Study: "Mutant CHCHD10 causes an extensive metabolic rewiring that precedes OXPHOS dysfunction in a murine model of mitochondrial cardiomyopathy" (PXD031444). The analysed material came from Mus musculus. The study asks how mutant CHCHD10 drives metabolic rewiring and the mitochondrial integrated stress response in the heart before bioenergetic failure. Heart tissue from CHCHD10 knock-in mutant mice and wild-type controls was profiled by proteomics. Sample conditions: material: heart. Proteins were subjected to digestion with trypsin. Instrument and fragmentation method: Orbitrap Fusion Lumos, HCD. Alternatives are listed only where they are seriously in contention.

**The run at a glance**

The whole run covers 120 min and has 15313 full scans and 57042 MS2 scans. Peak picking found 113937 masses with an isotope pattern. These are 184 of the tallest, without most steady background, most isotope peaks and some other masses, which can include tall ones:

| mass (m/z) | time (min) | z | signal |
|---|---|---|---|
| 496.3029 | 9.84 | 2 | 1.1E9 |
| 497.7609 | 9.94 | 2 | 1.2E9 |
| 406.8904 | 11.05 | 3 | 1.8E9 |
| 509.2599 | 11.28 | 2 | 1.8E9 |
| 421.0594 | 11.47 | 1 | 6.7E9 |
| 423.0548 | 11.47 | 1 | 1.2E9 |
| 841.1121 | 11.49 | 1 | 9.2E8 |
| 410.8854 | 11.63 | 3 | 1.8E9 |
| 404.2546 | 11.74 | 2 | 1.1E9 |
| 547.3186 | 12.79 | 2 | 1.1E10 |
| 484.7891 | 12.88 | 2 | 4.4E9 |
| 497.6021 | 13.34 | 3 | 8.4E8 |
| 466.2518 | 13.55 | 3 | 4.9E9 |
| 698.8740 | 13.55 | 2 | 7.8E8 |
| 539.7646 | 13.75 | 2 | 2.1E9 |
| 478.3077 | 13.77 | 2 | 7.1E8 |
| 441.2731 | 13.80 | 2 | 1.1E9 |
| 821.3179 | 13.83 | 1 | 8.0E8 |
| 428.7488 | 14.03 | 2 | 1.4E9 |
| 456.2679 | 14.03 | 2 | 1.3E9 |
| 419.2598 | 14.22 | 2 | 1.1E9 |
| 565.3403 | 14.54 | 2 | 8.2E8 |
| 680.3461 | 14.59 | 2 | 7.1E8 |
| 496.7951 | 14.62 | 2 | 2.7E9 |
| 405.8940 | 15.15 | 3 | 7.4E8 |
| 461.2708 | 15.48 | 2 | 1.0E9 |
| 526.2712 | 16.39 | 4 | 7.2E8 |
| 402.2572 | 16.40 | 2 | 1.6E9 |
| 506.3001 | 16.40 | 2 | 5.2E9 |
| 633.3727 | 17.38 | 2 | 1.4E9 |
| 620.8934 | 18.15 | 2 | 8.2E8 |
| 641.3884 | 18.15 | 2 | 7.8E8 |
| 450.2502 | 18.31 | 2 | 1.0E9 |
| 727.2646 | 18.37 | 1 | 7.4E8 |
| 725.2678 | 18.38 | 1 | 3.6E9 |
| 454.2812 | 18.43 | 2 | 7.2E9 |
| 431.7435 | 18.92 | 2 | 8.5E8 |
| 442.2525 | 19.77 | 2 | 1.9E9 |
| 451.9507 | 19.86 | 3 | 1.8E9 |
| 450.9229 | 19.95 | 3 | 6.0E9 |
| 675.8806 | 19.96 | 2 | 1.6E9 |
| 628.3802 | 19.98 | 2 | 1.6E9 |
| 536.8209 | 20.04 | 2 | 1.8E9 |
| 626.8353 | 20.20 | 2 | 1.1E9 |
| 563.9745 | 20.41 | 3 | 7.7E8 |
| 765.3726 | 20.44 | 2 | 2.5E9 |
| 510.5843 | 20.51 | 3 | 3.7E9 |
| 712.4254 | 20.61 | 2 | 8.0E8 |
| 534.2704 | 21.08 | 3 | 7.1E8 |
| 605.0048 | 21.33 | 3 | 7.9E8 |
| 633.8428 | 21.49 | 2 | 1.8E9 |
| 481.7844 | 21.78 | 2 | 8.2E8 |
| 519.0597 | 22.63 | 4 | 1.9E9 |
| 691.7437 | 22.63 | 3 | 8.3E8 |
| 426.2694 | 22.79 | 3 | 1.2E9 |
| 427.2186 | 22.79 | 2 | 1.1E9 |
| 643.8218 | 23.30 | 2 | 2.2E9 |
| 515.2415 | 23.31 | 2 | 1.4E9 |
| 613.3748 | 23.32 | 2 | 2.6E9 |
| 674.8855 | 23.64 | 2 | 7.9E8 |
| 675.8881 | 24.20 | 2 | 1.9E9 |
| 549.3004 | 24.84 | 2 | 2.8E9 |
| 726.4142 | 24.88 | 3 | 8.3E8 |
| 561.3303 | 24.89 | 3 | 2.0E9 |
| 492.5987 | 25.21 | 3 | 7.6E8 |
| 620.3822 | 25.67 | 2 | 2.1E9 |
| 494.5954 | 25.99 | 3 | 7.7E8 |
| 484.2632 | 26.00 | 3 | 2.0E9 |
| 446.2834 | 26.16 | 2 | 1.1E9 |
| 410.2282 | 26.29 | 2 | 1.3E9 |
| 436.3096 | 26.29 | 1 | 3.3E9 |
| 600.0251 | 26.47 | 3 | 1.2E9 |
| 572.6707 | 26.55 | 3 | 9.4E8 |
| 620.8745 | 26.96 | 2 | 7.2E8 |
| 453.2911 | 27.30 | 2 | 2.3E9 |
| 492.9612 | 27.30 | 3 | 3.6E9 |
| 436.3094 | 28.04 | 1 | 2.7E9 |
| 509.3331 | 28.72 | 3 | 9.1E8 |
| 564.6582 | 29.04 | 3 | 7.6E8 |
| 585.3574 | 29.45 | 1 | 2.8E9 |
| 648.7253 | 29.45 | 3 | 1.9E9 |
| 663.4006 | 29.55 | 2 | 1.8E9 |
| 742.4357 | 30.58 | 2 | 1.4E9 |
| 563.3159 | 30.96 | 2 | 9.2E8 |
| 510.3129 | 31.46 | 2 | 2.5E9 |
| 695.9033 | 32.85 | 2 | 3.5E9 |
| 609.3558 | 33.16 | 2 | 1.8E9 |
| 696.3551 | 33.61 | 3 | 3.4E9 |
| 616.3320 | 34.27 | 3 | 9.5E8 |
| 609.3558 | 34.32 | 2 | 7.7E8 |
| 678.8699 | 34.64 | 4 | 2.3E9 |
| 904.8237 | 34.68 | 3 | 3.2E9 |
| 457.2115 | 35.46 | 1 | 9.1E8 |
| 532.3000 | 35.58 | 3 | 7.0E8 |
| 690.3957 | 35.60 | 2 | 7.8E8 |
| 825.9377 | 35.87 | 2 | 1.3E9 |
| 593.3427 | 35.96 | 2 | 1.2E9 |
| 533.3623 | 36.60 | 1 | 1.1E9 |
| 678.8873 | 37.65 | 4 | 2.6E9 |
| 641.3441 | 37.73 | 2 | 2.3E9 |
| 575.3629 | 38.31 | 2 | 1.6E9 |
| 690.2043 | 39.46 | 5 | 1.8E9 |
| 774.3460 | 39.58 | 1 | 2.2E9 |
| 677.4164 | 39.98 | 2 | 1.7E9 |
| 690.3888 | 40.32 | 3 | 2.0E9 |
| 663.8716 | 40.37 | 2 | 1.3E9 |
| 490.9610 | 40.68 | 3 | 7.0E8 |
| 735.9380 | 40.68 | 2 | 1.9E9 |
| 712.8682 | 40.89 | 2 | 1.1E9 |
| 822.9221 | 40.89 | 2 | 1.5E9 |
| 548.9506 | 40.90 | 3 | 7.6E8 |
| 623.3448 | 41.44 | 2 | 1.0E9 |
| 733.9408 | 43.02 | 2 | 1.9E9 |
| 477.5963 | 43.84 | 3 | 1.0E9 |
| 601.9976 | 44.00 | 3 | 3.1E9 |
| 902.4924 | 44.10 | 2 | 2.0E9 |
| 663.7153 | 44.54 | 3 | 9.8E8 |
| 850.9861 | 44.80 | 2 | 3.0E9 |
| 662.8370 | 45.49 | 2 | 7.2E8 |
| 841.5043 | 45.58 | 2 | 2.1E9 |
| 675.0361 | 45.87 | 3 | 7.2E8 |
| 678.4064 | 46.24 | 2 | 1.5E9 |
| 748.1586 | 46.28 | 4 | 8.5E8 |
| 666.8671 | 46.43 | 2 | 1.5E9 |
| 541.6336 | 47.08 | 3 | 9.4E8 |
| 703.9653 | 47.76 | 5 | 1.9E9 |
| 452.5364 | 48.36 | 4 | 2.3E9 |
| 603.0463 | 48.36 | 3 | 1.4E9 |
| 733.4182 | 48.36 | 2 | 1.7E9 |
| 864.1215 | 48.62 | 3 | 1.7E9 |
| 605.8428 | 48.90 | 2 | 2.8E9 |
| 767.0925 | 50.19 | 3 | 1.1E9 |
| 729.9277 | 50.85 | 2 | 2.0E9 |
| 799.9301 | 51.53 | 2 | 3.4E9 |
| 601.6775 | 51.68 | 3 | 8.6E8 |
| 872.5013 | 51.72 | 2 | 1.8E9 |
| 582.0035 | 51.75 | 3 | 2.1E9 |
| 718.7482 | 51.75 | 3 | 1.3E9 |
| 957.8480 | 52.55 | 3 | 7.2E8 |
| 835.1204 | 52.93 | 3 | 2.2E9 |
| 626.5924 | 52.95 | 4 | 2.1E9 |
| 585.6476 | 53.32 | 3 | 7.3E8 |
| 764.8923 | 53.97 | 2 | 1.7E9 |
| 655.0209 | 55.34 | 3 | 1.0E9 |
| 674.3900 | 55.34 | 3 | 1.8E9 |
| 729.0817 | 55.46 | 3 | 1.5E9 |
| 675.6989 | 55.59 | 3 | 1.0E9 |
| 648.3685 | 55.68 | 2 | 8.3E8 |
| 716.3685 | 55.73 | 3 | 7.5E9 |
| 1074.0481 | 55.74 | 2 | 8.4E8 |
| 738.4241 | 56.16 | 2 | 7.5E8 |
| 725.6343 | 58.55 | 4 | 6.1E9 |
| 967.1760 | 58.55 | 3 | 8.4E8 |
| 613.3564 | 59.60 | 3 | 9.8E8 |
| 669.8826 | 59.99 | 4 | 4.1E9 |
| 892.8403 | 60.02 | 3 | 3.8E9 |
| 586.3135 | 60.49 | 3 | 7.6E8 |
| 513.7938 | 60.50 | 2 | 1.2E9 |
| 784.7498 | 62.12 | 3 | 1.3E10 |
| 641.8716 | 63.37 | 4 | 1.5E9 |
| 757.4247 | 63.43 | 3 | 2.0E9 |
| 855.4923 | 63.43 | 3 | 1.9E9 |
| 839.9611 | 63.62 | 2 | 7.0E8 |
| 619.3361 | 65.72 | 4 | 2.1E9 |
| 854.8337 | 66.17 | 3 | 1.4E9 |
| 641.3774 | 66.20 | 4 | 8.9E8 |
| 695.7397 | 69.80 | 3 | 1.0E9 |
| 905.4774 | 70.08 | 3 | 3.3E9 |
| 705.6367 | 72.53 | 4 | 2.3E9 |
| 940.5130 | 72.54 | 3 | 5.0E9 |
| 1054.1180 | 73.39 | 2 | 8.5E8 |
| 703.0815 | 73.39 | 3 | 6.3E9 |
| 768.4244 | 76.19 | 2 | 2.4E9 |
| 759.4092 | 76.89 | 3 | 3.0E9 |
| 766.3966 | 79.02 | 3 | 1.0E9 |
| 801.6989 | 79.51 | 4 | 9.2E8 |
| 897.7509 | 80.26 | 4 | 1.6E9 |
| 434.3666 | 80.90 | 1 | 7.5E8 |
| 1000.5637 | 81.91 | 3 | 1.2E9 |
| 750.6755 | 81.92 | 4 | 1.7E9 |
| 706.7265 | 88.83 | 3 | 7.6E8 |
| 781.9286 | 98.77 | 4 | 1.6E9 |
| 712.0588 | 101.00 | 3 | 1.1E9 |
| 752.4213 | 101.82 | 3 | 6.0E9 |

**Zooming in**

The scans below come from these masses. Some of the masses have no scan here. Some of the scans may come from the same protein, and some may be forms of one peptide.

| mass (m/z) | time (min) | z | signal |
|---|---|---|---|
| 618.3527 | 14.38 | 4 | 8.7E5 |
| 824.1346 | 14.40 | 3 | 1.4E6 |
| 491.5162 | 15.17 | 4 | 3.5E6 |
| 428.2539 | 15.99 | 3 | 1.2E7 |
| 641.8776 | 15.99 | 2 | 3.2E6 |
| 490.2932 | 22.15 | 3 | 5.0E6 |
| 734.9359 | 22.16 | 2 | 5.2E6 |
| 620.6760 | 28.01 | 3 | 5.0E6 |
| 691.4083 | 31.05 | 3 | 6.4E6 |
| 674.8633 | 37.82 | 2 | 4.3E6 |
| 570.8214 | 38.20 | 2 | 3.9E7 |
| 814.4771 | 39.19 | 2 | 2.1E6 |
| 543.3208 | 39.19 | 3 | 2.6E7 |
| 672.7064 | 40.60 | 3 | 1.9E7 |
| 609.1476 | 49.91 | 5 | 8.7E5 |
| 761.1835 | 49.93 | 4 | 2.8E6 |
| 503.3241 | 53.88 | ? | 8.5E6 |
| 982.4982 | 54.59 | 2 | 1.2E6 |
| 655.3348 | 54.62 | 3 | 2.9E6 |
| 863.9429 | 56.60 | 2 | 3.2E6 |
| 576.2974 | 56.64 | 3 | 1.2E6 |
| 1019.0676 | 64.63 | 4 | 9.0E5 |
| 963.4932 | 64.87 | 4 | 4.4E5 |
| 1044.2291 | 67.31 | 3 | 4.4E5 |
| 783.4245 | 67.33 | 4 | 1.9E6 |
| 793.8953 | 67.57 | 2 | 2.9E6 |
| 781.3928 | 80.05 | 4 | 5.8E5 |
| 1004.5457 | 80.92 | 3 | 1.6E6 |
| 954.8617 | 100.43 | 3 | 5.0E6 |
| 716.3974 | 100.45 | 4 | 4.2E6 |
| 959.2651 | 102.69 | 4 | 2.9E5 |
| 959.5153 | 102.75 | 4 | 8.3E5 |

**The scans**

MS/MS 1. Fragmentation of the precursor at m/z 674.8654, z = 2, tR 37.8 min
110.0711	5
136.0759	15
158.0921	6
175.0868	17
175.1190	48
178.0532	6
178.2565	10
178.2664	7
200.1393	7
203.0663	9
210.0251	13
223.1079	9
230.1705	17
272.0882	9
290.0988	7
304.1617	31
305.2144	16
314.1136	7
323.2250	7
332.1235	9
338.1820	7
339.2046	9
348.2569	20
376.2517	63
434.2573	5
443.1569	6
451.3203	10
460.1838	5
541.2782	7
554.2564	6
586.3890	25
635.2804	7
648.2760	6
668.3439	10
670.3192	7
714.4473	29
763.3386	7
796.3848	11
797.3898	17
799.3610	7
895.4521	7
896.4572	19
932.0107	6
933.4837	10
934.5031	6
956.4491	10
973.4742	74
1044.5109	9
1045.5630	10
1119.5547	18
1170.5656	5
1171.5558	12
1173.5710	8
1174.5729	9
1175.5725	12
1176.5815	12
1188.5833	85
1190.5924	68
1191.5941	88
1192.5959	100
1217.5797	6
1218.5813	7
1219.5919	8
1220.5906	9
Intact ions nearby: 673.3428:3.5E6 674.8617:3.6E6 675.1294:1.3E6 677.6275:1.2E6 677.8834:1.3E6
Peak identities: no ion series assigned
Putative peptide: no peptide assigned

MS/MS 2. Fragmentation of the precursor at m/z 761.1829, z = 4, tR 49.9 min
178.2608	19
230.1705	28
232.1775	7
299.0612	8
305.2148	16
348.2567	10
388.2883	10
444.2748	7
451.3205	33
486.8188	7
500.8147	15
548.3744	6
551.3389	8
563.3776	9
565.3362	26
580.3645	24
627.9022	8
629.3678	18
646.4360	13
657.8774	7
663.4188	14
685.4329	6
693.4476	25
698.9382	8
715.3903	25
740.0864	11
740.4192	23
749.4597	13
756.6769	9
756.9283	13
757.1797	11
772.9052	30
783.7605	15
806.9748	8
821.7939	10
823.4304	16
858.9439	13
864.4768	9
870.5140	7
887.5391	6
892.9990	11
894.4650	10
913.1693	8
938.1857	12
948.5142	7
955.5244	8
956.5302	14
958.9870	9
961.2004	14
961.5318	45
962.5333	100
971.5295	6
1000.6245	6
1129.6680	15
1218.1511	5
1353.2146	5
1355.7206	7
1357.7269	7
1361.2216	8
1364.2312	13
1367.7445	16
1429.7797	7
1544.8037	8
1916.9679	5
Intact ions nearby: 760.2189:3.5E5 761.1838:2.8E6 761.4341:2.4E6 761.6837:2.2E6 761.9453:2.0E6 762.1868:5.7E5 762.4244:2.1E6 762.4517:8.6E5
Peak identities:
* 451.3205 = y1
* 580.3645 = y2
* 693.4476 = y3
* 563.3776 = y4++
* 627.9022 = y5++
* 663.4188 = y6++
* 698.9382 = y7++
* 749.4597 = y8++
* 806.9748 = y9++
* 892.9990 = y11++
* 887.5391 = b5
* 444.2748 = b5++
* 1000.6245 = b6
* 500.8147 = b6++
* 1129.6680 = b7
* 565.3362 = b7++
* 629.3678 = b8++
* 657.8774 = b9++
* 1429.7797 = b10
* 715.3903 = b10++
* 1544.8037 = b11
* 772.9052 = b11++
* 823.4304 = b12++
* 858.9439 = b13++
* 894.4650 = b14++
* 1916.9679 = b15
* 958.9870 = b15++
* 783.7605 = b16+++
* 948.5142 = y12-NH3++
* 685.4329 = b3-NH3
* 870.5140 = b5-NH3
* 756.6769 = prec-H2O++++
* 756.9283 = prec-NH3++++
* 305.2148 = cleaved tag
* 757.1797 = prec-NH3++++ isotope
Putative peptide: [+304.2071]-RLQGQLEQGDDTAAEK[+304.2071]LEK[+304.2071] (99%)
Protein: ATP-binding cassette sub-family F member 1 (Abcf1, Q6P542)

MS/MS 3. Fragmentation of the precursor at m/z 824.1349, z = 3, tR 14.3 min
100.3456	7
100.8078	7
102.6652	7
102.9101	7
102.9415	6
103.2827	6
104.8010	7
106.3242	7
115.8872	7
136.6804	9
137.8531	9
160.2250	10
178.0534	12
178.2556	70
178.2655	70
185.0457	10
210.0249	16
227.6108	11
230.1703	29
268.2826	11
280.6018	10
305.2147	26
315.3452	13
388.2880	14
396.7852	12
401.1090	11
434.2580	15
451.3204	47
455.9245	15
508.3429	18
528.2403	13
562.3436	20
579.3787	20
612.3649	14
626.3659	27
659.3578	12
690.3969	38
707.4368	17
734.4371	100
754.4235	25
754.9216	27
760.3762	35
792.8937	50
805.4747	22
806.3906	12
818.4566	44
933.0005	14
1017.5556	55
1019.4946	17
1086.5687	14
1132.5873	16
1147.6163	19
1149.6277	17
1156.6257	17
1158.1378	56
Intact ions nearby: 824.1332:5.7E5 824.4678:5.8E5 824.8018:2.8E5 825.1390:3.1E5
Peak identities:
* 451.3204 = y1
* 579.3787 = y2
* 707.4368 = y3
* 434.2580 = b1
* 562.3436 = b4++
* 626.3659 = b5++
* 690.3969 = b6++
* 754.4235 = b7++
* 818.4566 = b8++
* 305.2147 = cleaved tag
* 754.9216 = b7++ isotope
Putative peptide: [+304.2071]-EK[+304.2071]EQQQQQQQQK[+304.2071] (99%)
Protein: ATP-binding cassette sub-family F member 1 (Abcf1, Q6P542)

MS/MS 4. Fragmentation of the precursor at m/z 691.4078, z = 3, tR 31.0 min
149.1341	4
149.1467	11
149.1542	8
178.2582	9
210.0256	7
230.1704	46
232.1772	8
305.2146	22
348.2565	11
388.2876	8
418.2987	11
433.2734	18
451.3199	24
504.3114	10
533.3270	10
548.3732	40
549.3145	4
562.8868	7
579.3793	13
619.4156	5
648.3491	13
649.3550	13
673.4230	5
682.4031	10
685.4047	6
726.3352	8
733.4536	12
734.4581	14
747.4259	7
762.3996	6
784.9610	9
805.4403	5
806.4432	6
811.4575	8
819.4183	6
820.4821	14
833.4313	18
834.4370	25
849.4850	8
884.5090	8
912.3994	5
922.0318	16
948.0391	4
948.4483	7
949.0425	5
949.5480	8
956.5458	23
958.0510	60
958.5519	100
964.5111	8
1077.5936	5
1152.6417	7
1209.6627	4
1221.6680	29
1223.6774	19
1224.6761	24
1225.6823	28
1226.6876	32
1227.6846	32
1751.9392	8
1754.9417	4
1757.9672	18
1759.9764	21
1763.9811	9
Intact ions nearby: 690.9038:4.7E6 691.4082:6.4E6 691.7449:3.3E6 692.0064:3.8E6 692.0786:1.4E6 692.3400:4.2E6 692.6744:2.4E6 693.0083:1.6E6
Peak identities:
* 451.3199 = y1
* 579.3793 = y2
* 562.8868 = y4++
* 784.9610 = y8++
* 820.4821 = y9++
* 433.2734 = b1
* 504.3114 = b2
* 819.4183 = b5
* 747.4259 = b8++
* 811.4575 = b9++
* 685.4047 = prec-H2O+++
* 305.2146 = cleaved tag
Putative peptide: [+304.2071]-QAGEEEK[+304.2071]LQK[+304.2071] (90%)
Protein: ATP-binding cassette sub-family F member 1 (Abcf1, Q6P542)
Likely also present: [+304.2071]-LDDGGAPK[+304.2071], 2+, precursor 690.90. Ions: b2 533.3270, y2 548.3732, b3 648.3491, y5 733.4536, b5 762.3996, b6 833.4313

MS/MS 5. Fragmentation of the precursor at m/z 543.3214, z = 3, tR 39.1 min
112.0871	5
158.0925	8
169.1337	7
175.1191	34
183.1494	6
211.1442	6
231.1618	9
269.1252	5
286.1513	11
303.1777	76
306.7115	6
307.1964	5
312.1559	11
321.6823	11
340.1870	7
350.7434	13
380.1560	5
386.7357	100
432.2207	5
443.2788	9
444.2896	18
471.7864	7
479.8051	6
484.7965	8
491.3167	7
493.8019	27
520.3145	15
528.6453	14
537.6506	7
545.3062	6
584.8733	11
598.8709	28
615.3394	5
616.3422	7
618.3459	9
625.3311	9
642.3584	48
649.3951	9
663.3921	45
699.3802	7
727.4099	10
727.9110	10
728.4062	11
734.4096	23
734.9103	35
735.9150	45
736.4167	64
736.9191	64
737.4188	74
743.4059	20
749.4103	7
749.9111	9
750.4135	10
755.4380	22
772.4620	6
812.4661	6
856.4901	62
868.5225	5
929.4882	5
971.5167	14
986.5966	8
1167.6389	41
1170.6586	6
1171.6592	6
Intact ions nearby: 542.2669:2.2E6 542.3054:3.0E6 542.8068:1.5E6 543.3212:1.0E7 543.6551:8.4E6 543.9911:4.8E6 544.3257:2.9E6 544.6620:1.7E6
Peak identities:
* 175.1191 = y1
* 303.1777 = y2
* 432.2207 = y3
* 545.3062 = y4
* 642.3584 = y5
* 321.6823 = y5++
* 743.4059 = y6
* 856.4901 = y7
* 971.5167 = y8
* 1167.6389 = y10
* 231.1618 = b1++
* 772.4620 = b4
* 386.7357 = b4++
* 443.2788 = b5++
* 986.5966 = b6
* 493.8019 = b6++
* 598.8709 = b8++
* 663.3921 = b9++
* 158.0925 = y1-NH3
* 286.1513 = y2-NH3
* 625.3311 = y5-NH3
* 755.4380 = b4-NH3
* 868.5225 = b5-NH3
* 484.7965 = b6-H2O++
* 537.6506 = prec-NH3+++
* 183.1494 = int. PL-CO
* 211.1442 = int. PL
* 312.1559 = int. PVD
* 340.1870 = int. PLE
* 112.0871 = Imm-R-NH3
Putative peptide: [+304.2071]-RPVDITPLEQR (99%)
Protein: Coiled-coil domain-containing protein 90B, mitochondrial (Ccdc90b, Q8C3X2)

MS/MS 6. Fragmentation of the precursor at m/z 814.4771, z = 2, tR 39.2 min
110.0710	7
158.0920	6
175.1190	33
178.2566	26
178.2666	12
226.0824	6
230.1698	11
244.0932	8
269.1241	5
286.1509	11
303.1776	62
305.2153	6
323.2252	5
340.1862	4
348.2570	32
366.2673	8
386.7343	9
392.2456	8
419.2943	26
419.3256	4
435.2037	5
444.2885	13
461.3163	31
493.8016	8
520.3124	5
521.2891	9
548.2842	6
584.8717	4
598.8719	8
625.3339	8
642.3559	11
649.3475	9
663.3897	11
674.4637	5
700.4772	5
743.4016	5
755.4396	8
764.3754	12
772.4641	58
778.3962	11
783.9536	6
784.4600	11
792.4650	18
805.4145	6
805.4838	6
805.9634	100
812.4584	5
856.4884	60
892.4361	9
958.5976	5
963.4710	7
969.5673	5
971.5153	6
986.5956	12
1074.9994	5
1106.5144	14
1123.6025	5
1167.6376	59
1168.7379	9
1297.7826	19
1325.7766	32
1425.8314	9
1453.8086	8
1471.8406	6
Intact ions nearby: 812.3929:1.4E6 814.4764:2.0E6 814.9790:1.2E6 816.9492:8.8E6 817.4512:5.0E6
Same neutral mass as scan 5, at another charge and at about the same time. The peaks in common include that scan's b9++, y1, y2, y5, y6, y7, y8 and y10.
Peak identities:
* 175.1190 = y1
* 303.1776 = y2
* 642.3559 = y5
* 743.4016 = y6
* 856.4884 = y7
* 971.5153 = y8
* 1167.6376 = y10
* 461.3163 = b1
* 772.4641 = b4
* 986.5956 = b6
* 493.8016 = b6++
* 598.8719 = b8++
* 1325.7766 = b9
* 663.3897 = b9++
* 158.0920 = y1-NH3
* 286.1509 = y2-NH3
* 625.3339 = y5-NH3
* 755.4396 = b4-NH3
* 969.5673 = b6-NH3
* 958.5976 = a6
* 1297.7826 = a9
* 805.9634 = prec-NH3++
* 340.1862 = int. PLE
* 305.2153 = cleaved tag
Putative peptide: [+304.2071]-RPVDITPLEQR (99%)
Protein: Coiled-coil domain-containing protein 90B, mitochondrial (Ccdc90b, Q8C3X2)

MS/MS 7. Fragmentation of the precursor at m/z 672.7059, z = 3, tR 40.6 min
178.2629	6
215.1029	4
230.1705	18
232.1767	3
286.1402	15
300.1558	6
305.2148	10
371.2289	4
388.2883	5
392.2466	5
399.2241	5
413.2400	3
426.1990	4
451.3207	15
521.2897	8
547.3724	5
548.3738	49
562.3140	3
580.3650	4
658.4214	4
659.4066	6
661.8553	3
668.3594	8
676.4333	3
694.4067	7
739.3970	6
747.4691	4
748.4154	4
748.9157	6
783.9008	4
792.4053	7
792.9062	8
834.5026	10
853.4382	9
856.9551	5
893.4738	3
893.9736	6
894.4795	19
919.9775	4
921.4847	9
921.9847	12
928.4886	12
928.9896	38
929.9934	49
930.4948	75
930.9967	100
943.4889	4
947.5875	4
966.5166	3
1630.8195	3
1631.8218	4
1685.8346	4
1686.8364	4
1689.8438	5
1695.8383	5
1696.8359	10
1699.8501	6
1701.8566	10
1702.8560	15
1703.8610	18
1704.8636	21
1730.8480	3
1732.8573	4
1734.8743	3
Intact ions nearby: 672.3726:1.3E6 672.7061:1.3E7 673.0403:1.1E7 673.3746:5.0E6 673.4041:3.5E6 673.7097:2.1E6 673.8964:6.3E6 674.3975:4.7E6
Peak identities:
* 451.3207 = y1
* 580.3650 = y2
* 694.4067 = y3
* 894.4795 = y5
* 748.4154 = y10++
* 392.2466 = b1
* 521.2897 = b2
* 668.3594 = b3
* 739.3970 = b4
* 853.4382 = b5
* 966.5166 = b6
* 661.8553 = b9++
* 305.2148 = cleaved tag
* 748.9157 = y10++ isotope
Putative peptide: [+304.2071]-SEFANLRAENEK[+304.2071] (90%)
Protein: Coiled-coil domain-containing protein 90B, mitochondrial (Ccdc90b, Q8C3X2)

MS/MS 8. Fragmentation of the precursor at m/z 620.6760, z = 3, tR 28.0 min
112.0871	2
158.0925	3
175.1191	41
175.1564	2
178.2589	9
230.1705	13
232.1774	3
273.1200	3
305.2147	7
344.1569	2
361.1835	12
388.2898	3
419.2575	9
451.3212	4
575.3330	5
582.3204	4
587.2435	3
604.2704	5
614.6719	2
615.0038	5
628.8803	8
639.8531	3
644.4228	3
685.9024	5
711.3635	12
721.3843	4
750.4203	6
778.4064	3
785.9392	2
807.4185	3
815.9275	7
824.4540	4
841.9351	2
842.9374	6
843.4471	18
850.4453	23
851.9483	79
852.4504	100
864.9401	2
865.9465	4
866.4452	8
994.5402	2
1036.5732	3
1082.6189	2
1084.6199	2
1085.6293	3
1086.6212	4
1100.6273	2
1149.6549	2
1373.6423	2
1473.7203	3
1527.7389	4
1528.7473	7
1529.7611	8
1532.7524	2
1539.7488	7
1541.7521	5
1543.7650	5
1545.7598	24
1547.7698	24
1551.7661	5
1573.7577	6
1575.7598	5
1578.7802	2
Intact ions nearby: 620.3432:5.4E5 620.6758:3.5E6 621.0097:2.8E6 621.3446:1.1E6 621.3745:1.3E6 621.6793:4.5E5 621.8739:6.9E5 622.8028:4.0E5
Peak identities:
* 175.1191 = y1
* 361.1835 = y3
* 604.2704 = y5
* 1036.5732 = y6
* 1149.6549 = y7
* 575.3330 = y7++
* 639.8531 = y8++
* 721.3843 = y9++
* 419.2575 = b1
* 582.3204 = b2
* 711.3635 = b3
* 824.4540 = b4
* 628.8803 = b5++
* 685.9024 = b6++
* 750.4203 = b7++
* 785.9392 = b8++
* 843.4471 = b9++
* 158.0925 = y1-NH3
* 273.1200 = y2-NH3
* 344.1569 = y3-NH3
* 587.2435 = y5-NH3
* 807.4185 = b4-NH3
* 614.6719 = prec-H2O+++
* 615.0038 = prec-NH3+++
* 112.0871 = Imm-R-NH3
* 305.2147 = cleaved tag
Putative peptide: [+304.2071]-NYEIK[+304.2071]NEADR (99%)
Protein: Actin-related protein 2/3 complex subunit 3 (Arpc3, Q9JM76)

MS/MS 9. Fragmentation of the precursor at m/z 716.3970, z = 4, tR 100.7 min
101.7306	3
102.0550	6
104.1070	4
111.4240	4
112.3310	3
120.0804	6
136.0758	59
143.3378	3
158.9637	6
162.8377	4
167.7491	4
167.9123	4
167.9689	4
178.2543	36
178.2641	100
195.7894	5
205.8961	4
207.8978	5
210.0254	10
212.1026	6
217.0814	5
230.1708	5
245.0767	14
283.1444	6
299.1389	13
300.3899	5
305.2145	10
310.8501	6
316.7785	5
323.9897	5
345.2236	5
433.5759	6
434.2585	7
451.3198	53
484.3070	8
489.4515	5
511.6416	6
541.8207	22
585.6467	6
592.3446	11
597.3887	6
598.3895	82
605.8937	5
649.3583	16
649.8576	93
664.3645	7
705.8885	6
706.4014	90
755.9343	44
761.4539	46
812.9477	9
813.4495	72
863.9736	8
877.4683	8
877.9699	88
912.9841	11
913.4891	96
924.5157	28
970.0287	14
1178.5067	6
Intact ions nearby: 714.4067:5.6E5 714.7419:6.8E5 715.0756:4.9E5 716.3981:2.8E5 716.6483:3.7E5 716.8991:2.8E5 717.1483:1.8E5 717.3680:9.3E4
Peak identities:
* 451.3198 = y1
* 598.3895 = y2
* 761.4539 = y3
* 924.5157 = y4
* 434.2585 = b1
* 484.3070 = b3++
* 541.8207 = b4++
* 592.3446 = b5++
* 649.8576 = b6++
* 706.4014 = b7++
* 755.9343 = b8++
* 813.4495 = b9++
* 877.9699 = b10++
* 913.4891 = b11++
* 970.0287 = b12++
* 217.0814 = int. DT
* 245.0767 = int. DE
* 102.0550 = Imm-E
* 120.0804 = Imm-F
* 136.0758 = Imm-Y
* 305.2145 = cleaved tag
Putative peptide: [+304.2071]-ETK[+304.2071]DTDIVDEAIYYFK[+304.2071] (99%)
Protein: Actin-related protein 2/3 complex subunit 3 (Arpc3, Q9JM76)

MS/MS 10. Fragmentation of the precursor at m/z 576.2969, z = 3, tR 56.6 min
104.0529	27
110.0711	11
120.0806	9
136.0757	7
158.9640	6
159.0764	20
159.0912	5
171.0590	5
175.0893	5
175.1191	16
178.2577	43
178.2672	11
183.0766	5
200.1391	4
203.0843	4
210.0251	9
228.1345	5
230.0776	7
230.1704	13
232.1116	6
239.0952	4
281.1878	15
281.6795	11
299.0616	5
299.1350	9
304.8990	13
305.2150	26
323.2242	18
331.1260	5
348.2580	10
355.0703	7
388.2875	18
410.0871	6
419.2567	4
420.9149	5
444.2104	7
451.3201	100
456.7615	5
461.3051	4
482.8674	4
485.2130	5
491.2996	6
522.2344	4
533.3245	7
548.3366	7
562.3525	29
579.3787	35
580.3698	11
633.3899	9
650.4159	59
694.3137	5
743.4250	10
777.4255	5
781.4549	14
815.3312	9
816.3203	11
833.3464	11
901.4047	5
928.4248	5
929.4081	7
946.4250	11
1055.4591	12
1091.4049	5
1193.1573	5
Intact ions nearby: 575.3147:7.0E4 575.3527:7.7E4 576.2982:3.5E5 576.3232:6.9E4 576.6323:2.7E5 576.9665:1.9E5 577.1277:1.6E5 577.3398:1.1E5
Peak identities:
* 451.3201 = y1
* 579.3787 = y2
* 650.4159 = y3
* 781.4549 = y4
* 159.0764 = b2
* 833.3464 = b8
* 946.4250 = b9
* 562.3525 = y2-NH3
* 281.6795 = y2-NH3++
* 633.3899 = y3-NH3
* 299.1350 = b4-H2O
* 485.2130 = b5-H2O
* 815.3312 = b8-H2O
* 816.3203 = b8-NH3
* 928.4248 = b9-H2O
* 929.4081 = b9-NH3
* 175.0893 = int. MA-CO
* 200.1391 = int. NI-CO
* 203.0843 = int. MA
* 228.1345 = int. NI
* 230.0776 = int. DN
* 331.1260 = int. TDN
* 444.2104 = int. TDNI
* 104.0529 = Imm-M
* 159.0912 = Imm-W
* 305.2150 = cleaved tag
Putative peptide: TGASWTDNIMAQK[+304.2071] (99%)
Protein: Arpin (Arpin, Q9D0A3)

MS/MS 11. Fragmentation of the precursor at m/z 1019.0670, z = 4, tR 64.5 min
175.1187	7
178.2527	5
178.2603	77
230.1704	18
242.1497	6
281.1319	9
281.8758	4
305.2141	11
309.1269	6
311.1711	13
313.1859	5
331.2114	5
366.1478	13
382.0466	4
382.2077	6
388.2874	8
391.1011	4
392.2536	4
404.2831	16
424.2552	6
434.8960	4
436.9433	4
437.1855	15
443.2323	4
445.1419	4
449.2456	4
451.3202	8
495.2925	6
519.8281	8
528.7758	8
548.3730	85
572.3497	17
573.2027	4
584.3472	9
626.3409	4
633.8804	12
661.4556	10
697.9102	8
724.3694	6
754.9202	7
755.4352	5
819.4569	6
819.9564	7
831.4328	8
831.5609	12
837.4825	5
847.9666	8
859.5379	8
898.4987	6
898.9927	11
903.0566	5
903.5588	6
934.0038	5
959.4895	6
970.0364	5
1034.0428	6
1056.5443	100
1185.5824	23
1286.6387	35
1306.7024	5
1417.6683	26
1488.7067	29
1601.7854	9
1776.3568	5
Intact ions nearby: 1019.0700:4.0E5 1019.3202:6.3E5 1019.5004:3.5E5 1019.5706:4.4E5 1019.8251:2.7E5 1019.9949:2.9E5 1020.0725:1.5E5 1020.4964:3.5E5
Peak identities:
* 451.3202 = y1
* 548.3730 = y2
* 661.4556 = y3
* 831.5609 = y5
* 859.5379 = y10++
* 903.0566 = y11++
* 404.2831 = b1
* 519.8281 = b4++
* 584.3472 = b5++
* 633.8804 = b6++
* 697.9102 = b7++
* 819.4569 = b9++
* 847.9666 = b10++
* 898.4987 = b11++
* 934.0038 = b12++
* 1034.0428 = b14++
* 305.2141 = cleaved tag
* 819.9564 = b9++ isotope
* 898.9927 = b11++ isotope
* 903.5588 = y11++ isotope
Putative peptide: [+304.2071]-VSK[+304.2071]DEVQNEGTAAESDSPLK[+304.2071]EDGLLPK[+304.2071] (99%)
Protein: Cell cycle and apoptosis regulator protein 2 (Ccar2, Q8VDP4)

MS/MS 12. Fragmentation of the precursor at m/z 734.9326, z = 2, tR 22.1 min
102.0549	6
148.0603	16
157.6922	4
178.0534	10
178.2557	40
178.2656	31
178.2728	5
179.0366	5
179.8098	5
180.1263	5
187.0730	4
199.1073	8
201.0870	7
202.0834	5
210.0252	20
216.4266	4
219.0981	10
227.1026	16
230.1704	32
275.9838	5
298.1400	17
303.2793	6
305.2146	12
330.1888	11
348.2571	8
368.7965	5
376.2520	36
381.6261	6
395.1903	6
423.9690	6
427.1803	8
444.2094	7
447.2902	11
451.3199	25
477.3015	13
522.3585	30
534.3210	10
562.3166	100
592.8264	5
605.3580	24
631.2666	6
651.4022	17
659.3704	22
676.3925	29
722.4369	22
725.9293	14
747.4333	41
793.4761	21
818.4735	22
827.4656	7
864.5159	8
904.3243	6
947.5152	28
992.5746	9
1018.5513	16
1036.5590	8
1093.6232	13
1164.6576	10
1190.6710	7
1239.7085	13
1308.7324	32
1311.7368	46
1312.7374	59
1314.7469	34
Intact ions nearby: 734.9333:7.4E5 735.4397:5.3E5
Peak identities:
* 451.3199 = y1
* 522.3585 = y2
* 651.4022 = y3
* 722.4369 = y4
* 793.4761 = y5
* 864.5159 = y6
* 992.5746 = y8
* 1093.6232 = y9
* 376.2520 = b1
* 477.3015 = b2
* 534.3210 = b3
* 605.3580 = b4
* 676.3925 = b5
* 747.4333 = b6
* 818.4735 = b7
* 947.5152 = b8
* 1018.5513 = b9
* 348.2571 = a1
* 725.9293 = prec-H2O++
* 102.0549 = Imm-E
* 305.2146 = cleaved tag
Putative peptide: [+304.2071]-ATGAAAAEAK[+304.2071] (99%)
Protein: ATP-binding cassette sub-family F member 1 (Abcf1, Q6P542)

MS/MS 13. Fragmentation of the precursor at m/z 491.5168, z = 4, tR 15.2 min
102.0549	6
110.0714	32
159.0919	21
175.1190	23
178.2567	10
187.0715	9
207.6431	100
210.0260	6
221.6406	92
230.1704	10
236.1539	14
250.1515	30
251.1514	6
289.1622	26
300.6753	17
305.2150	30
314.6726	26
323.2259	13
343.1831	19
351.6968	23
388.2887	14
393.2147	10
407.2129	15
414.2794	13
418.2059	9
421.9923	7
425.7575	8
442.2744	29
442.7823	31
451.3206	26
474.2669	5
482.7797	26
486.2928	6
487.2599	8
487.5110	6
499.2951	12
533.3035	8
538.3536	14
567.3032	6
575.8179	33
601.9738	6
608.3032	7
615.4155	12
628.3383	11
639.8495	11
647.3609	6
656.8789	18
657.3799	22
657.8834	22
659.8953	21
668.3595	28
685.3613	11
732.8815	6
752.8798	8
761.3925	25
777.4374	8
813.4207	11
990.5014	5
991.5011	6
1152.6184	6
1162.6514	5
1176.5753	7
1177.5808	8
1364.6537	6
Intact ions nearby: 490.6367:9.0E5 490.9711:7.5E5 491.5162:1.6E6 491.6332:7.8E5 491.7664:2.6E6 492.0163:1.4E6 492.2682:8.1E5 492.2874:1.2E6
Peak identities:
* 175.1190 = y1
* 289.1622 = y2
* 418.2059 = y3
* 425.7575 = y4++
* 482.7797 = y5++
* 575.8179 = y6++
* 639.8495 = y7++
* 668.3595 = y8++
* 732.8815 = y9++
* 761.3925 = y10++
* 442.2744 = b1
* 221.6406 = b1++
* 499.2951 = b2
* 250.1515 = b2++
* 628.3383 = b3
* 314.6726 = b3++
* 685.3613 = b4
* 343.1831 = b4++
* 813.4207 = b5
* 407.2129 = b5++
* 474.2669 = y5-NH3++
* 567.3032 = y6-NH3++
* 752.8798 = y10-NH3++
* 414.2794 = a1
* 487.2599 = prec-NH3++++
* 187.0715 = int. GE
* 102.0549 = Imm-E
* 110.0714 = Imm-H
* 159.0919 = Imm-W
* 305.2150 = cleaved tag
* 487.5110 = prec-NH3++++ isotope
Putative peptide: [+304.2071]-HGEGQWNK[+304.2071]ENR (99%)
Protein: Bisphosphoglycerate mutase (Bpgm, P15327)

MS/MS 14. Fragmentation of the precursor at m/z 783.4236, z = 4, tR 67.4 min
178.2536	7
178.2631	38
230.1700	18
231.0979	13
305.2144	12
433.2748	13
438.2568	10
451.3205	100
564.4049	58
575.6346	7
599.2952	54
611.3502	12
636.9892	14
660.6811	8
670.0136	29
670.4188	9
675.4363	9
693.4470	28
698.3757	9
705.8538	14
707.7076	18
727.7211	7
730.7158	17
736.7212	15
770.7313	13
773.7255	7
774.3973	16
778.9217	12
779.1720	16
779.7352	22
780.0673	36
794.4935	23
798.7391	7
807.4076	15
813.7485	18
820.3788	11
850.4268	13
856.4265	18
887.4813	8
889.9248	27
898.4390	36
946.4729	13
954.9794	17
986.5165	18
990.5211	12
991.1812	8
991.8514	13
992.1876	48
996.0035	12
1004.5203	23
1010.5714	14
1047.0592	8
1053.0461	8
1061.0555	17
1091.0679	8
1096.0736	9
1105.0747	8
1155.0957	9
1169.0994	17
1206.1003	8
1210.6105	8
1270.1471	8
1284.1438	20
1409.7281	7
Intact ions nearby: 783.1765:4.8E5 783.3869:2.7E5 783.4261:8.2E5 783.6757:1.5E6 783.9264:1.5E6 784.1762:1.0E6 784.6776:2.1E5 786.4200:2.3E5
Peak identities:
* 451.3205 = y1
* 564.4049 = y2
* 693.4470 = y3
* 794.4935 = y4
* 1010.5714 = y6
* 1047.0592 = y15++
* 698.3757 = y15+++
* 438.2568 = b4++
* 705.8538 = b8++
* 898.4390 = b11++
* 599.2952 = b11+++
* 954.9794 = b12++
* 636.9892 = b12+++
* 1004.5203 = b13++
* 670.0136 = b13+++
* 1061.0555 = b14++
* 707.7076 = b14+++
* 736.7212 = b15+++
* 1169.0994 = b16++
* 779.7352 = b16+++
* 1284.1438 = b18++
* 856.4265 = b18+++
* 675.4363 = y3-H2O
* 889.9248 = b11-NH3++
* 946.4729 = b12-NH3++
* 996.0035 = b13-NH3++
* 1210.6105 = b17-H2O++
* 778.9217 = prec-H2O++++
* 779.1720 = prec-NH3++++
* 231.0979 = int. ET
* 305.2144 = cleaved tag
* 780.0673 = b16+++ isotope
Putative peptide: [+304.2071]-WRVEYQEDRNDLVISETELK[+304.2071] (99%)
Protein: Adenylyl cyclase-associated protein 2 (Cap2, Q9CYT6)

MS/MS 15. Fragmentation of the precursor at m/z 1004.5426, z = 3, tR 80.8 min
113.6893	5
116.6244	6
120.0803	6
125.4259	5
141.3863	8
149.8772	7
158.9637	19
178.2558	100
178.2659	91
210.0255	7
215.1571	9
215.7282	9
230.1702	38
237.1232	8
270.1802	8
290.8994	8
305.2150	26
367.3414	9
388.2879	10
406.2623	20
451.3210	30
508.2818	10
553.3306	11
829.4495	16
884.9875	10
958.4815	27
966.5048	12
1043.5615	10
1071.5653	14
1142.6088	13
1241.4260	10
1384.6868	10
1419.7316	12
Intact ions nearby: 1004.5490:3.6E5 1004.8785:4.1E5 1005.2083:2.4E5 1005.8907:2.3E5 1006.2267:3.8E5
Peak identities:
* 451.3210 = y1
* 966.5048 = y6
* 406.2623 = b1
* 553.3306 = b2
* 829.4495 = b4
* 958.4815 = b5
* 1071.5653 = b6
* 1142.6088 = b7
* 120.0803 = Imm-F
* 305.2150 = cleaved tag
Putative peptide: [+304.2071]-TFFEELAVEDK[+304.2071]QAGEEEK[+304.2071] (90%)
Protein: ATP-binding cassette sub-family F member 1 (Abcf1, Q6P542)

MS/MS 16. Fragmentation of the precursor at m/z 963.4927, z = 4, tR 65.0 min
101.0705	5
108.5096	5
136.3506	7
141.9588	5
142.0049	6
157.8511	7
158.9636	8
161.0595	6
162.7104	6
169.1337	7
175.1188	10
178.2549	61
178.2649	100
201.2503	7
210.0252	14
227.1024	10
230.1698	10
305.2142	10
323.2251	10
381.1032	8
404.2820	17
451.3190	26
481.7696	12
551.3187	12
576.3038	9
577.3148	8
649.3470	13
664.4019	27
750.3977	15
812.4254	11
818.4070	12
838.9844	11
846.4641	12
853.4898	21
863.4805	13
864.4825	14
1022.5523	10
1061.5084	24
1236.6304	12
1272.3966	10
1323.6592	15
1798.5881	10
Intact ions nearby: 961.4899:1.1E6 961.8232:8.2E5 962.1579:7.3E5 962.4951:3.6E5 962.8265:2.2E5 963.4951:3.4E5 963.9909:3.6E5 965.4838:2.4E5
Peak identities:
* 175.1188 = y1
* 853.4898 = y7
* 1236.6304 = y12
* 1323.6592 = y13
* 818.4070 = y17++
* 1061.5084 = y23++
* 404.2820 = b1
* 551.3187 = b2
* 664.4019 = b3
* 101.0705 = Imm-Q
* 305.2142 = cleaved tag
Putative peptide: [+304.2071]-VM[+15.9949]LPNSPEALGQATPGTSSGPGASSGPGGDHSELIVR (90%)
Protein: Elongation factor 1-delta (Eef1d, Q91VK2)

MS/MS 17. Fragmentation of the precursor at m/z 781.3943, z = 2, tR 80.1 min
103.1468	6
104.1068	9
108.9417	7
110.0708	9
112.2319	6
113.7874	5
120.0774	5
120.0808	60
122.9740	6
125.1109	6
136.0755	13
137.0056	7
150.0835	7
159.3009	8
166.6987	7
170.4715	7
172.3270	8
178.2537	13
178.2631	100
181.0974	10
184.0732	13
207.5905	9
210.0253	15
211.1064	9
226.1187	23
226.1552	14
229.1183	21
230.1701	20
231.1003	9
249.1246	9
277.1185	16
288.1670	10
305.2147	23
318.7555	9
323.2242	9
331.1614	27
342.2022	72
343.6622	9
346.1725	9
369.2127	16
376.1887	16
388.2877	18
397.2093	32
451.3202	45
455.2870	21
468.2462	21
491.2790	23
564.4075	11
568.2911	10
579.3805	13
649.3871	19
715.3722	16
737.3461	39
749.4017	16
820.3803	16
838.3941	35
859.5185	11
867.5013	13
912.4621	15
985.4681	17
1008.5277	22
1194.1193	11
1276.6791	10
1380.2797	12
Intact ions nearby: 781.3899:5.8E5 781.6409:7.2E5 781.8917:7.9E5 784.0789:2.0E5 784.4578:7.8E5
Peak identities: no ion series assigned
Putative peptide: unassigned

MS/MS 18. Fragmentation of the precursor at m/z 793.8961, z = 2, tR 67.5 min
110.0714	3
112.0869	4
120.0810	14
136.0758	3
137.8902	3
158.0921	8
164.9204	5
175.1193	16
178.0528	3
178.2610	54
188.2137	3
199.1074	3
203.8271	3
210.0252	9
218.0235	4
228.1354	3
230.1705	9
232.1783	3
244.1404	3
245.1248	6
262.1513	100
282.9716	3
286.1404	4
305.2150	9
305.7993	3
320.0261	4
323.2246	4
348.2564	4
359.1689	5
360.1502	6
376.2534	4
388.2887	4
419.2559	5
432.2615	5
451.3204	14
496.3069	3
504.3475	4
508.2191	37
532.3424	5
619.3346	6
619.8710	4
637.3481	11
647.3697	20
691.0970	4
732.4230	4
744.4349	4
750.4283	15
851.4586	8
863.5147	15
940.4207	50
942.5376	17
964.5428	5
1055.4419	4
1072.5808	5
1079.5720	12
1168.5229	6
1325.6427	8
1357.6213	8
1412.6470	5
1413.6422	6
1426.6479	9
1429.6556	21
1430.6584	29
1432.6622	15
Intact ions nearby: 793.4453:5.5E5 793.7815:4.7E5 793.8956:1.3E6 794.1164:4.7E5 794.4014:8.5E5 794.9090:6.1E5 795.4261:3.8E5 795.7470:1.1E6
Peak identities:
* 175.1193 = y1
* 262.1513 = y2
* 508.2191 = y4
* 940.4207 = y8
* 1055.4419 = y9
* 1168.5229 = y10
* 419.2559 = b1
* 532.3424 = b2
* 647.3697 = b3
* 851.4586 = b5
* 964.5428 = b6
* 1079.5720 = b7
* 1325.6427 = b9
* 158.0921 = y1-NH3
* 244.1404 = y2-H2O
* 245.1248 = y2-NH3
* 359.1689 = y3-H2O
* 360.1502 = y3-NH3
* 504.3475 = a2
* 286.1404 = int. GID
* 112.0869 = Imm-R-NH3
* 120.0810 = Imm-F
* 305.2150 = cleaved tag
Putative peptide: [+304.2071]-NLDFGIDMDSR (99%)
Protein: ATP-binding cassette sub-family F member 1 (Abcf1, Q6P542)

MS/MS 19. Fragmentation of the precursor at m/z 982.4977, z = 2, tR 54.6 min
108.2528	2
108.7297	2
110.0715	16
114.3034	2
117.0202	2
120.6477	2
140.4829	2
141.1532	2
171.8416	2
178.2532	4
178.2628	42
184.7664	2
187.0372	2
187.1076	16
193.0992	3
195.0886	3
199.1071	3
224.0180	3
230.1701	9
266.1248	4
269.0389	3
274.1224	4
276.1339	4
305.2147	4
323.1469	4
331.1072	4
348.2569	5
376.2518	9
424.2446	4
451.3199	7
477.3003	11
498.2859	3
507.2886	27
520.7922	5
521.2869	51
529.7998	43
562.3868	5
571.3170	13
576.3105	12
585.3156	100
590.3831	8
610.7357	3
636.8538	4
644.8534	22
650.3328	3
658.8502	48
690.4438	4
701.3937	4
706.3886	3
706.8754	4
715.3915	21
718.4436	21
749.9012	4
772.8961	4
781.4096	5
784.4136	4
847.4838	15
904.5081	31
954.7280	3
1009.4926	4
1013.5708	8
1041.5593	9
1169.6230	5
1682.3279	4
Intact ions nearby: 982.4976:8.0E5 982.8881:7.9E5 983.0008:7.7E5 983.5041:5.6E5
Peak identities:
* 187.1076 = y2
* 376.2518 = b1
* 477.3003 = b2
* 590.3831 = b3
* 718.4436 = b4
* 847.4838 = b5
* 904.5081 = b6
* 1041.5593 = b7
* 521.2869 = b7++
* 1169.6230 = b8
* 585.3156 = b8++
* 658.8502 = b9++
* 715.3915 = b10++
* 576.3105 = b8-H2O++
* 650.3328 = b9-NH3++
* 706.3886 = b10-H2O++
* 706.8754 = b10-NH3++
* 348.2569 = a1
* 562.3868 = a3
* 690.4438 = a4
* 1013.5708 = a7
* 195.0886 = int. GH
* 199.1071 = int. TP
* 266.1248 = int. HQ
* 274.1224 = int. LC[+57.0215]
* 276.1339 = int. QF
* 323.1469 = int. GHQ
* 110.0715 = Imm-H
* 305.2147 = cleaved tag
Putative peptide: [+304.2071]-ATLQEGHQFLC[+57.0215]STPA (99%)
Protein: Bis(5'-nucleosyl)-tetraphosphatase [asymmetrical] (Nudt2, P56380)

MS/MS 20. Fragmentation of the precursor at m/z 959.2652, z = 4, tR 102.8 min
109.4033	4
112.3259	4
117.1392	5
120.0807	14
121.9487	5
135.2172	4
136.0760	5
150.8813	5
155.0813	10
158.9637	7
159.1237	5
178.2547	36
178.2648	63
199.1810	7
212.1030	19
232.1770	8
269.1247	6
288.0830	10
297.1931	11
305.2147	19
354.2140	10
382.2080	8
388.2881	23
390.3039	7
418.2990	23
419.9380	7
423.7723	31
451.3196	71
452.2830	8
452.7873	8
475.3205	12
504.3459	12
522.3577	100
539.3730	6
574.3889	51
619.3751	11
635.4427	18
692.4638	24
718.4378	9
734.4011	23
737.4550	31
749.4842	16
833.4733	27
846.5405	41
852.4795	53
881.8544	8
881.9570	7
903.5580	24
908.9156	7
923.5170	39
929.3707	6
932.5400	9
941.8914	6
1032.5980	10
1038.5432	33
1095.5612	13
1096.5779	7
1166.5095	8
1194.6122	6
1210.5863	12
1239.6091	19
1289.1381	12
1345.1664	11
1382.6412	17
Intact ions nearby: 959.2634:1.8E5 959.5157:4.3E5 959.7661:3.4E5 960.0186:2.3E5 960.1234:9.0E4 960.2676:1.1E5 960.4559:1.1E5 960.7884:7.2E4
Peak identities:
* 451.3196 = y1
* 522.3577 = y2
* 635.4427 = y3
* 692.4638 = y4
* 749.4842 = y5
* 846.5405 = y6
* 423.7723 = y6++
* 903.5580 = y7
* 452.2830 = y7++
* 1032.5980 = y8
* 418.2990 = b1
* 475.3205 = b2
* 574.3889 = b3
* 737.4550 = b4
* 852.4795 = b5
* 923.5170 = b6
* 1038.5432 = b7
* 1095.5612 = b8
* 1210.5863 = b9
* 1382.6412 = b11
* 504.3459 = y2-H2O
* 390.3039 = a1
* 155.0813 = int. GP
* 212.1030 = int. GPG
* 269.1247 = int. GPGG
* 288.0830 = int. DGD
* 619.3751 = int. DAK[+304.2071]
* 718.4378 = int. DAK[+304.2071]V
* 734.4011 = int. DDAK[+304.2071]
* 120.0807 = Imm-F
* 136.0760 = Imm-Y
* 305.2147 = cleaved tag
* 452.7873 = y7++ isotope
Putative peptide: [+304.2071]-LGVYDADGDGDFDVDDAK[+304.2071]VLLEGPGGLAK[+304.2071] (99%)
Protein: Isoform 2 of Aspartyl/asparaginyl beta-hydroxylase (Asph, Q8BSY0-2) (or a close relative)

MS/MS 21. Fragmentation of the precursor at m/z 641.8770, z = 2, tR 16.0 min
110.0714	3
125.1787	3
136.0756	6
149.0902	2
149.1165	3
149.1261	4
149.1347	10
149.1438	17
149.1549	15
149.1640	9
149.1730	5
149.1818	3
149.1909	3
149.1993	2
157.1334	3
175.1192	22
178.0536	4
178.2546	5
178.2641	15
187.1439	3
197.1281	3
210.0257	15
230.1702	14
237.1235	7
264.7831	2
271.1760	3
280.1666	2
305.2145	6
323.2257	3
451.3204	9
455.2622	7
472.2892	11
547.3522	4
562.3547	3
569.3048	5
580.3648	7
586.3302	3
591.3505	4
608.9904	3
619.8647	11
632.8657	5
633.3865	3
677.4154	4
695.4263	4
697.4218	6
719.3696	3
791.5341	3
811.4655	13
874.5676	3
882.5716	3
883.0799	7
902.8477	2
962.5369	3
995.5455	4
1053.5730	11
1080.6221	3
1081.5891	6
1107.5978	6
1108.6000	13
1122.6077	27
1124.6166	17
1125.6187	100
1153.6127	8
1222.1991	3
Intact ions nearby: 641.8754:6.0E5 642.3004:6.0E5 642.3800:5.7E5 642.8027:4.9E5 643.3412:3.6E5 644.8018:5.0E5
Peak identities:
* 175.1192 = y1
* 472.2892 = y4
* 586.3302 = y5
* 591.3505 = y7++
* 697.4218 = b3
* 811.4655 = b4
* 995.5455 = b6
* 271.1760 = y2-NH3
* 455.2622 = y4-NH3
* 569.3048 = y5-NH3
* 237.1235 = a2
* 632.8657 = prec-H2O++
* 136.0756 = Imm-Y
* 305.2145 = cleaved tag
Putative peptide: TYK[+304.2071]NPSLR (98%)
Protein: Adenylyl cyclase-associated protein 2 (Cap2, Q9CYT6)

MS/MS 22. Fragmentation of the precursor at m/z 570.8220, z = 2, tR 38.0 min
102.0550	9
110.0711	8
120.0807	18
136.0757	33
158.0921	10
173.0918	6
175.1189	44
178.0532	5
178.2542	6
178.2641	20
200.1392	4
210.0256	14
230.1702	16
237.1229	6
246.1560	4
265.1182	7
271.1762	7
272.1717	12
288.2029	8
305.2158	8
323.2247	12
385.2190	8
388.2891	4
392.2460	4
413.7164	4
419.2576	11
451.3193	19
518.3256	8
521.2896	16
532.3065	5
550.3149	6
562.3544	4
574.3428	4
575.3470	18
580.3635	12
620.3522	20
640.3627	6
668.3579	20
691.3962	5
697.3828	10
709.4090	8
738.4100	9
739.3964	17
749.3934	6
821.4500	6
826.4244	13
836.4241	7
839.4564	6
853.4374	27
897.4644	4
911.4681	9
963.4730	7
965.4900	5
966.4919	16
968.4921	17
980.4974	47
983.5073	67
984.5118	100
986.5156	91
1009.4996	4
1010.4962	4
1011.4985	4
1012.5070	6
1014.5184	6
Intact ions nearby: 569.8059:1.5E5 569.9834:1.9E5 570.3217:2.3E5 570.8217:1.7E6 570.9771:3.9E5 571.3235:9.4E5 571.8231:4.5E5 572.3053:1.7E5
Relative to scan 7, the neutral mass is about 875.47 Da lighter. Recurring here: scan 7's b1, b2, b3, b4 and b5.
Peak identities:
* 175.1189 = y1
* 288.2029 = y2
* 620.3522 = y5
* 749.3934 = y6
* 392.2460 = b1
* 521.2896 = b2
* 668.3579 = b3
* 739.3964 = b4
* 853.4374 = b5
* 158.0921 = y1-NH3
* 271.1762 = y2-NH3
* 385.2190 = y3-NH3
* 640.3627 = a3
* 102.0550 = Imm-E
* 120.0807 = Imm-F
* 305.2158 = cleaved tag
Putative peptide: [+304.2071]-SEFANLR (99%)
Protein: Coiled-coil domain-containing protein 90B, mitochondrial (Ccdc90b, Q8C3X2)

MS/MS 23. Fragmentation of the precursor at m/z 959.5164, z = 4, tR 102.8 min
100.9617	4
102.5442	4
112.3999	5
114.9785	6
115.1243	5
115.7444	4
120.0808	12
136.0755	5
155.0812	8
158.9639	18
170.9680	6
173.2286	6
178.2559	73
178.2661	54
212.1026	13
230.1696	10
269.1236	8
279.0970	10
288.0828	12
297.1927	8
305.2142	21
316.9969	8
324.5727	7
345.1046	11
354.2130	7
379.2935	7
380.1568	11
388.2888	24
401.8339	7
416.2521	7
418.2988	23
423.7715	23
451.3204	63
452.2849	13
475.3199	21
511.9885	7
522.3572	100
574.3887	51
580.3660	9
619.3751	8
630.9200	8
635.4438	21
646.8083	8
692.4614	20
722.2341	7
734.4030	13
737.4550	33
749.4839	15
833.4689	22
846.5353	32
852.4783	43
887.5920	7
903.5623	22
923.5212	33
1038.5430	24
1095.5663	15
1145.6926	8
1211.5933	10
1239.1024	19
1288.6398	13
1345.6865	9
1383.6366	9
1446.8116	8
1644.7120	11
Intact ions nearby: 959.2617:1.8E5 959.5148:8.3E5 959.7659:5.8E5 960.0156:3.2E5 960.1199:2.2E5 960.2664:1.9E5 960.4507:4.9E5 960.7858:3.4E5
Peak identities:
* 451.3204 = y1
* 522.3572 = y2
* 635.4438 = y3
* 692.4614 = y4
* 749.4839 = y5
* 846.5353 = y6
* 423.7715 = y6++
* 903.5623 = y7
* 452.2849 = y7++
* 1145.6926 = y9
* 418.2988 = b1
* 475.3199 = b2
* 574.3887 = b3
* 737.4550 = b4
* 852.4783 = b5
* 923.5212 = b6
* 1038.5430 = b7
* 1095.5663 = b8
* 1239.1024 = b18++
* 1288.6398 = b19++
* 155.0812 = int. GP
* 212.1026 = int. GPG
* 269.1236 = int. GPGG
* 279.0970 = int. YD
* 288.0828 = int. DGD
* 345.1046 = int. DGDG
* 619.3751 = int. DAK[+304.2071]
* 734.4030 = int. DDAK[+304.2071]
* 120.0808 = Imm-F
* 136.0755 = Imm-Y
* 305.2142 = cleaved tag
Putative peptide: [+304.2071]-LGVYDADGDGDFDVDDAK[+304.2071]VLLEGPGGLAK[+304.2071] picked at isotope +1 (99%)
Protein: Isoform 2 of Aspartyl/asparaginyl beta-hydroxylase (Asph, Q8BSY0-2) (or a close relative)

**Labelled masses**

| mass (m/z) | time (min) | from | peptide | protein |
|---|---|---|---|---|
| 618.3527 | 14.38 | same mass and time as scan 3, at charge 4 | [+304.2071]-EK[+304.2071]EQQQQQQQQK[+304.2071] | Abcf1 |
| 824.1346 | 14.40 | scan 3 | [+304.2071]-EK[+304.2071]EQQQQQQQQK[+304.2071] | Abcf1 |
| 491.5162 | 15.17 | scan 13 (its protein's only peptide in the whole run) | [+304.2071]-HGEGQWNK[+304.2071]ENR | Bpgm (rests on one peptide) |
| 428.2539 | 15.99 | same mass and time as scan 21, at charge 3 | TYK[+304.2071]NPSLR | Cap2 |
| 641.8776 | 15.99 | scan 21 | TYK[+304.2071]NPSLR | Cap2 |
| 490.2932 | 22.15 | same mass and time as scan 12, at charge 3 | [+304.2071]-ATGAAAAEAK[+304.2071] | Abcf1 |
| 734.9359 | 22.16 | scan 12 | [+304.2071]-ATGAAAAEAK[+304.2071] | Abcf1 |
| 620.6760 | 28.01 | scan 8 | [+304.2071]-NYEIK[+304.2071]NEADR | Arpc3 |
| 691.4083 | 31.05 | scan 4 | [+304.2071]-QAGEEEK[+304.2071]LQK[+304.2071] | Abcf1 |
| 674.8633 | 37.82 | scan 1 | unlabelled | - |
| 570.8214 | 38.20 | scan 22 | [+304.2071]-SEFANLR | Ccdc90b |
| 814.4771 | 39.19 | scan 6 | [+304.2071]-RPVDITPLEQR | Ccdc90b |
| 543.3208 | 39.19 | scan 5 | [+304.2071]-RPVDITPLEQR | Ccdc90b |
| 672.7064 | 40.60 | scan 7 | [+304.2071]-SEFANLRAENEK[+304.2071] | Ccdc90b |
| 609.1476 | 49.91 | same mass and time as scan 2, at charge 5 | [+304.2071]-RLQGQLEQGDDTAAEK[+304.2071]LEK[+304.2071] | Abcf1 |
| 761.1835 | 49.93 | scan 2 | [+304.2071]-RLQGQLEQGDDTAAEK[+304.2071]LEK[+304.2071] | Abcf1 |
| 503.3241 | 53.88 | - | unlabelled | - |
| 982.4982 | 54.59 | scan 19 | [+304.2071]-ATLQEGHQFLC[+57.0215]STPA | Nudt2 |
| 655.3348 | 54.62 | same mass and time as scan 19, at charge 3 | [+304.2071]-ATLQEGHQFLC[+57.0215]STPA | Nudt2 |
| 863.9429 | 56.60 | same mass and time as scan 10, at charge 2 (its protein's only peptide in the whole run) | TGASWTDNIMAQK[+304.2071] | Arpin (rests on one peptide) |
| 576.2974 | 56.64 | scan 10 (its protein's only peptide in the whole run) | TGASWTDNIMAQK[+304.2071] | Arpin (rests on one peptide) |
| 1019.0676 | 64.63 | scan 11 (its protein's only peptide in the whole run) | [+304.2071]-VSK[+304.2071]DEVQNEGTAAESDSPLK[+304.2071]EDGLLPK[+304.2071] | Ccar2 (rests on one peptide) |
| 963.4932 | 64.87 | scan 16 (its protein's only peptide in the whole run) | [+304.2071]-VM[+15.9949]LPNSPEALGQATPGTSSGPGASSGPGGDHSELIVR | Eef1d (rests on one peptide) |
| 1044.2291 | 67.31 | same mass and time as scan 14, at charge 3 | [+304.2071]-WRVEYQEDRNDLVISETELK[+304.2071] | Cap2 |
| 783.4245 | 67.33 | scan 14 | [+304.2071]-WRVEYQEDRNDLVISETELK[+304.2071] | Cap2 |
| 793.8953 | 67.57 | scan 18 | [+304.2071]-NLDFGIDMDSR | Abcf1 |
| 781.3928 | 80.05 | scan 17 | unlabelled | - |
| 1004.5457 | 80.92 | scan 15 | [+304.2071]-TFFEELAVEDK[+304.2071]QAGEEEK[+304.2071] | Abcf1 |
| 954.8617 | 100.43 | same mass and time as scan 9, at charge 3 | [+304.2071]-ETK[+304.2071]DTDIVDEAIYYFK[+304.2071] | Arpc3 |
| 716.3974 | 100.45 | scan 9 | [+304.2071]-ETK[+304.2071]DTDIVDEAIYYFK[+304.2071] | Arpc3 |
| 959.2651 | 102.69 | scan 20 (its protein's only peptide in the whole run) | [+304.2071]-LGVYDADGDGDFDVDDAK[+304.2071]VLLEGPGGLAK[+304.2071] | Asph (or a close relative) (rests on one peptide) |
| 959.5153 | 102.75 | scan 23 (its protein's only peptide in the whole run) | [+304.2071]-LGVYDADGDGDFDVDDAK[+304.2071]VLLEGPGGLAK[+304.2071] picked at isotope +1 | Asph (or a close relative) (rests on one peptide) |

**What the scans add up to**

- Scans 2, 3, 4, 12, 15 and 18: 6 peptides of ATP-binding cassette sub-family F member 1 (Abcf1, Q6P542). These scans cover residues 40-72, 388-406, 413-422 and 635-645 of its 837 residues.
- Scans 5, 6, 7 and 22: 3 peptides of Coiled-coil domain-containing protein 90B, mitochondrial (Ccdc90b, Q8C3X2). These scans cover residues 47-57 and 132-143 of its 256 residues.
- Scans 8 and 9: 2 peptides of Actin-related protein 2/3 complex subunit 3 (Arpc3, Q9JM76). These scans cover residues 35-50 and 57-66 of its 178 residues.
- Scans 14 and 21: 2 peptides of Adenylyl cyclase-associated protein 2 (Cap2, Q9CYT6). These scans cover residues 286-293 and 331-350 of its 476 residues.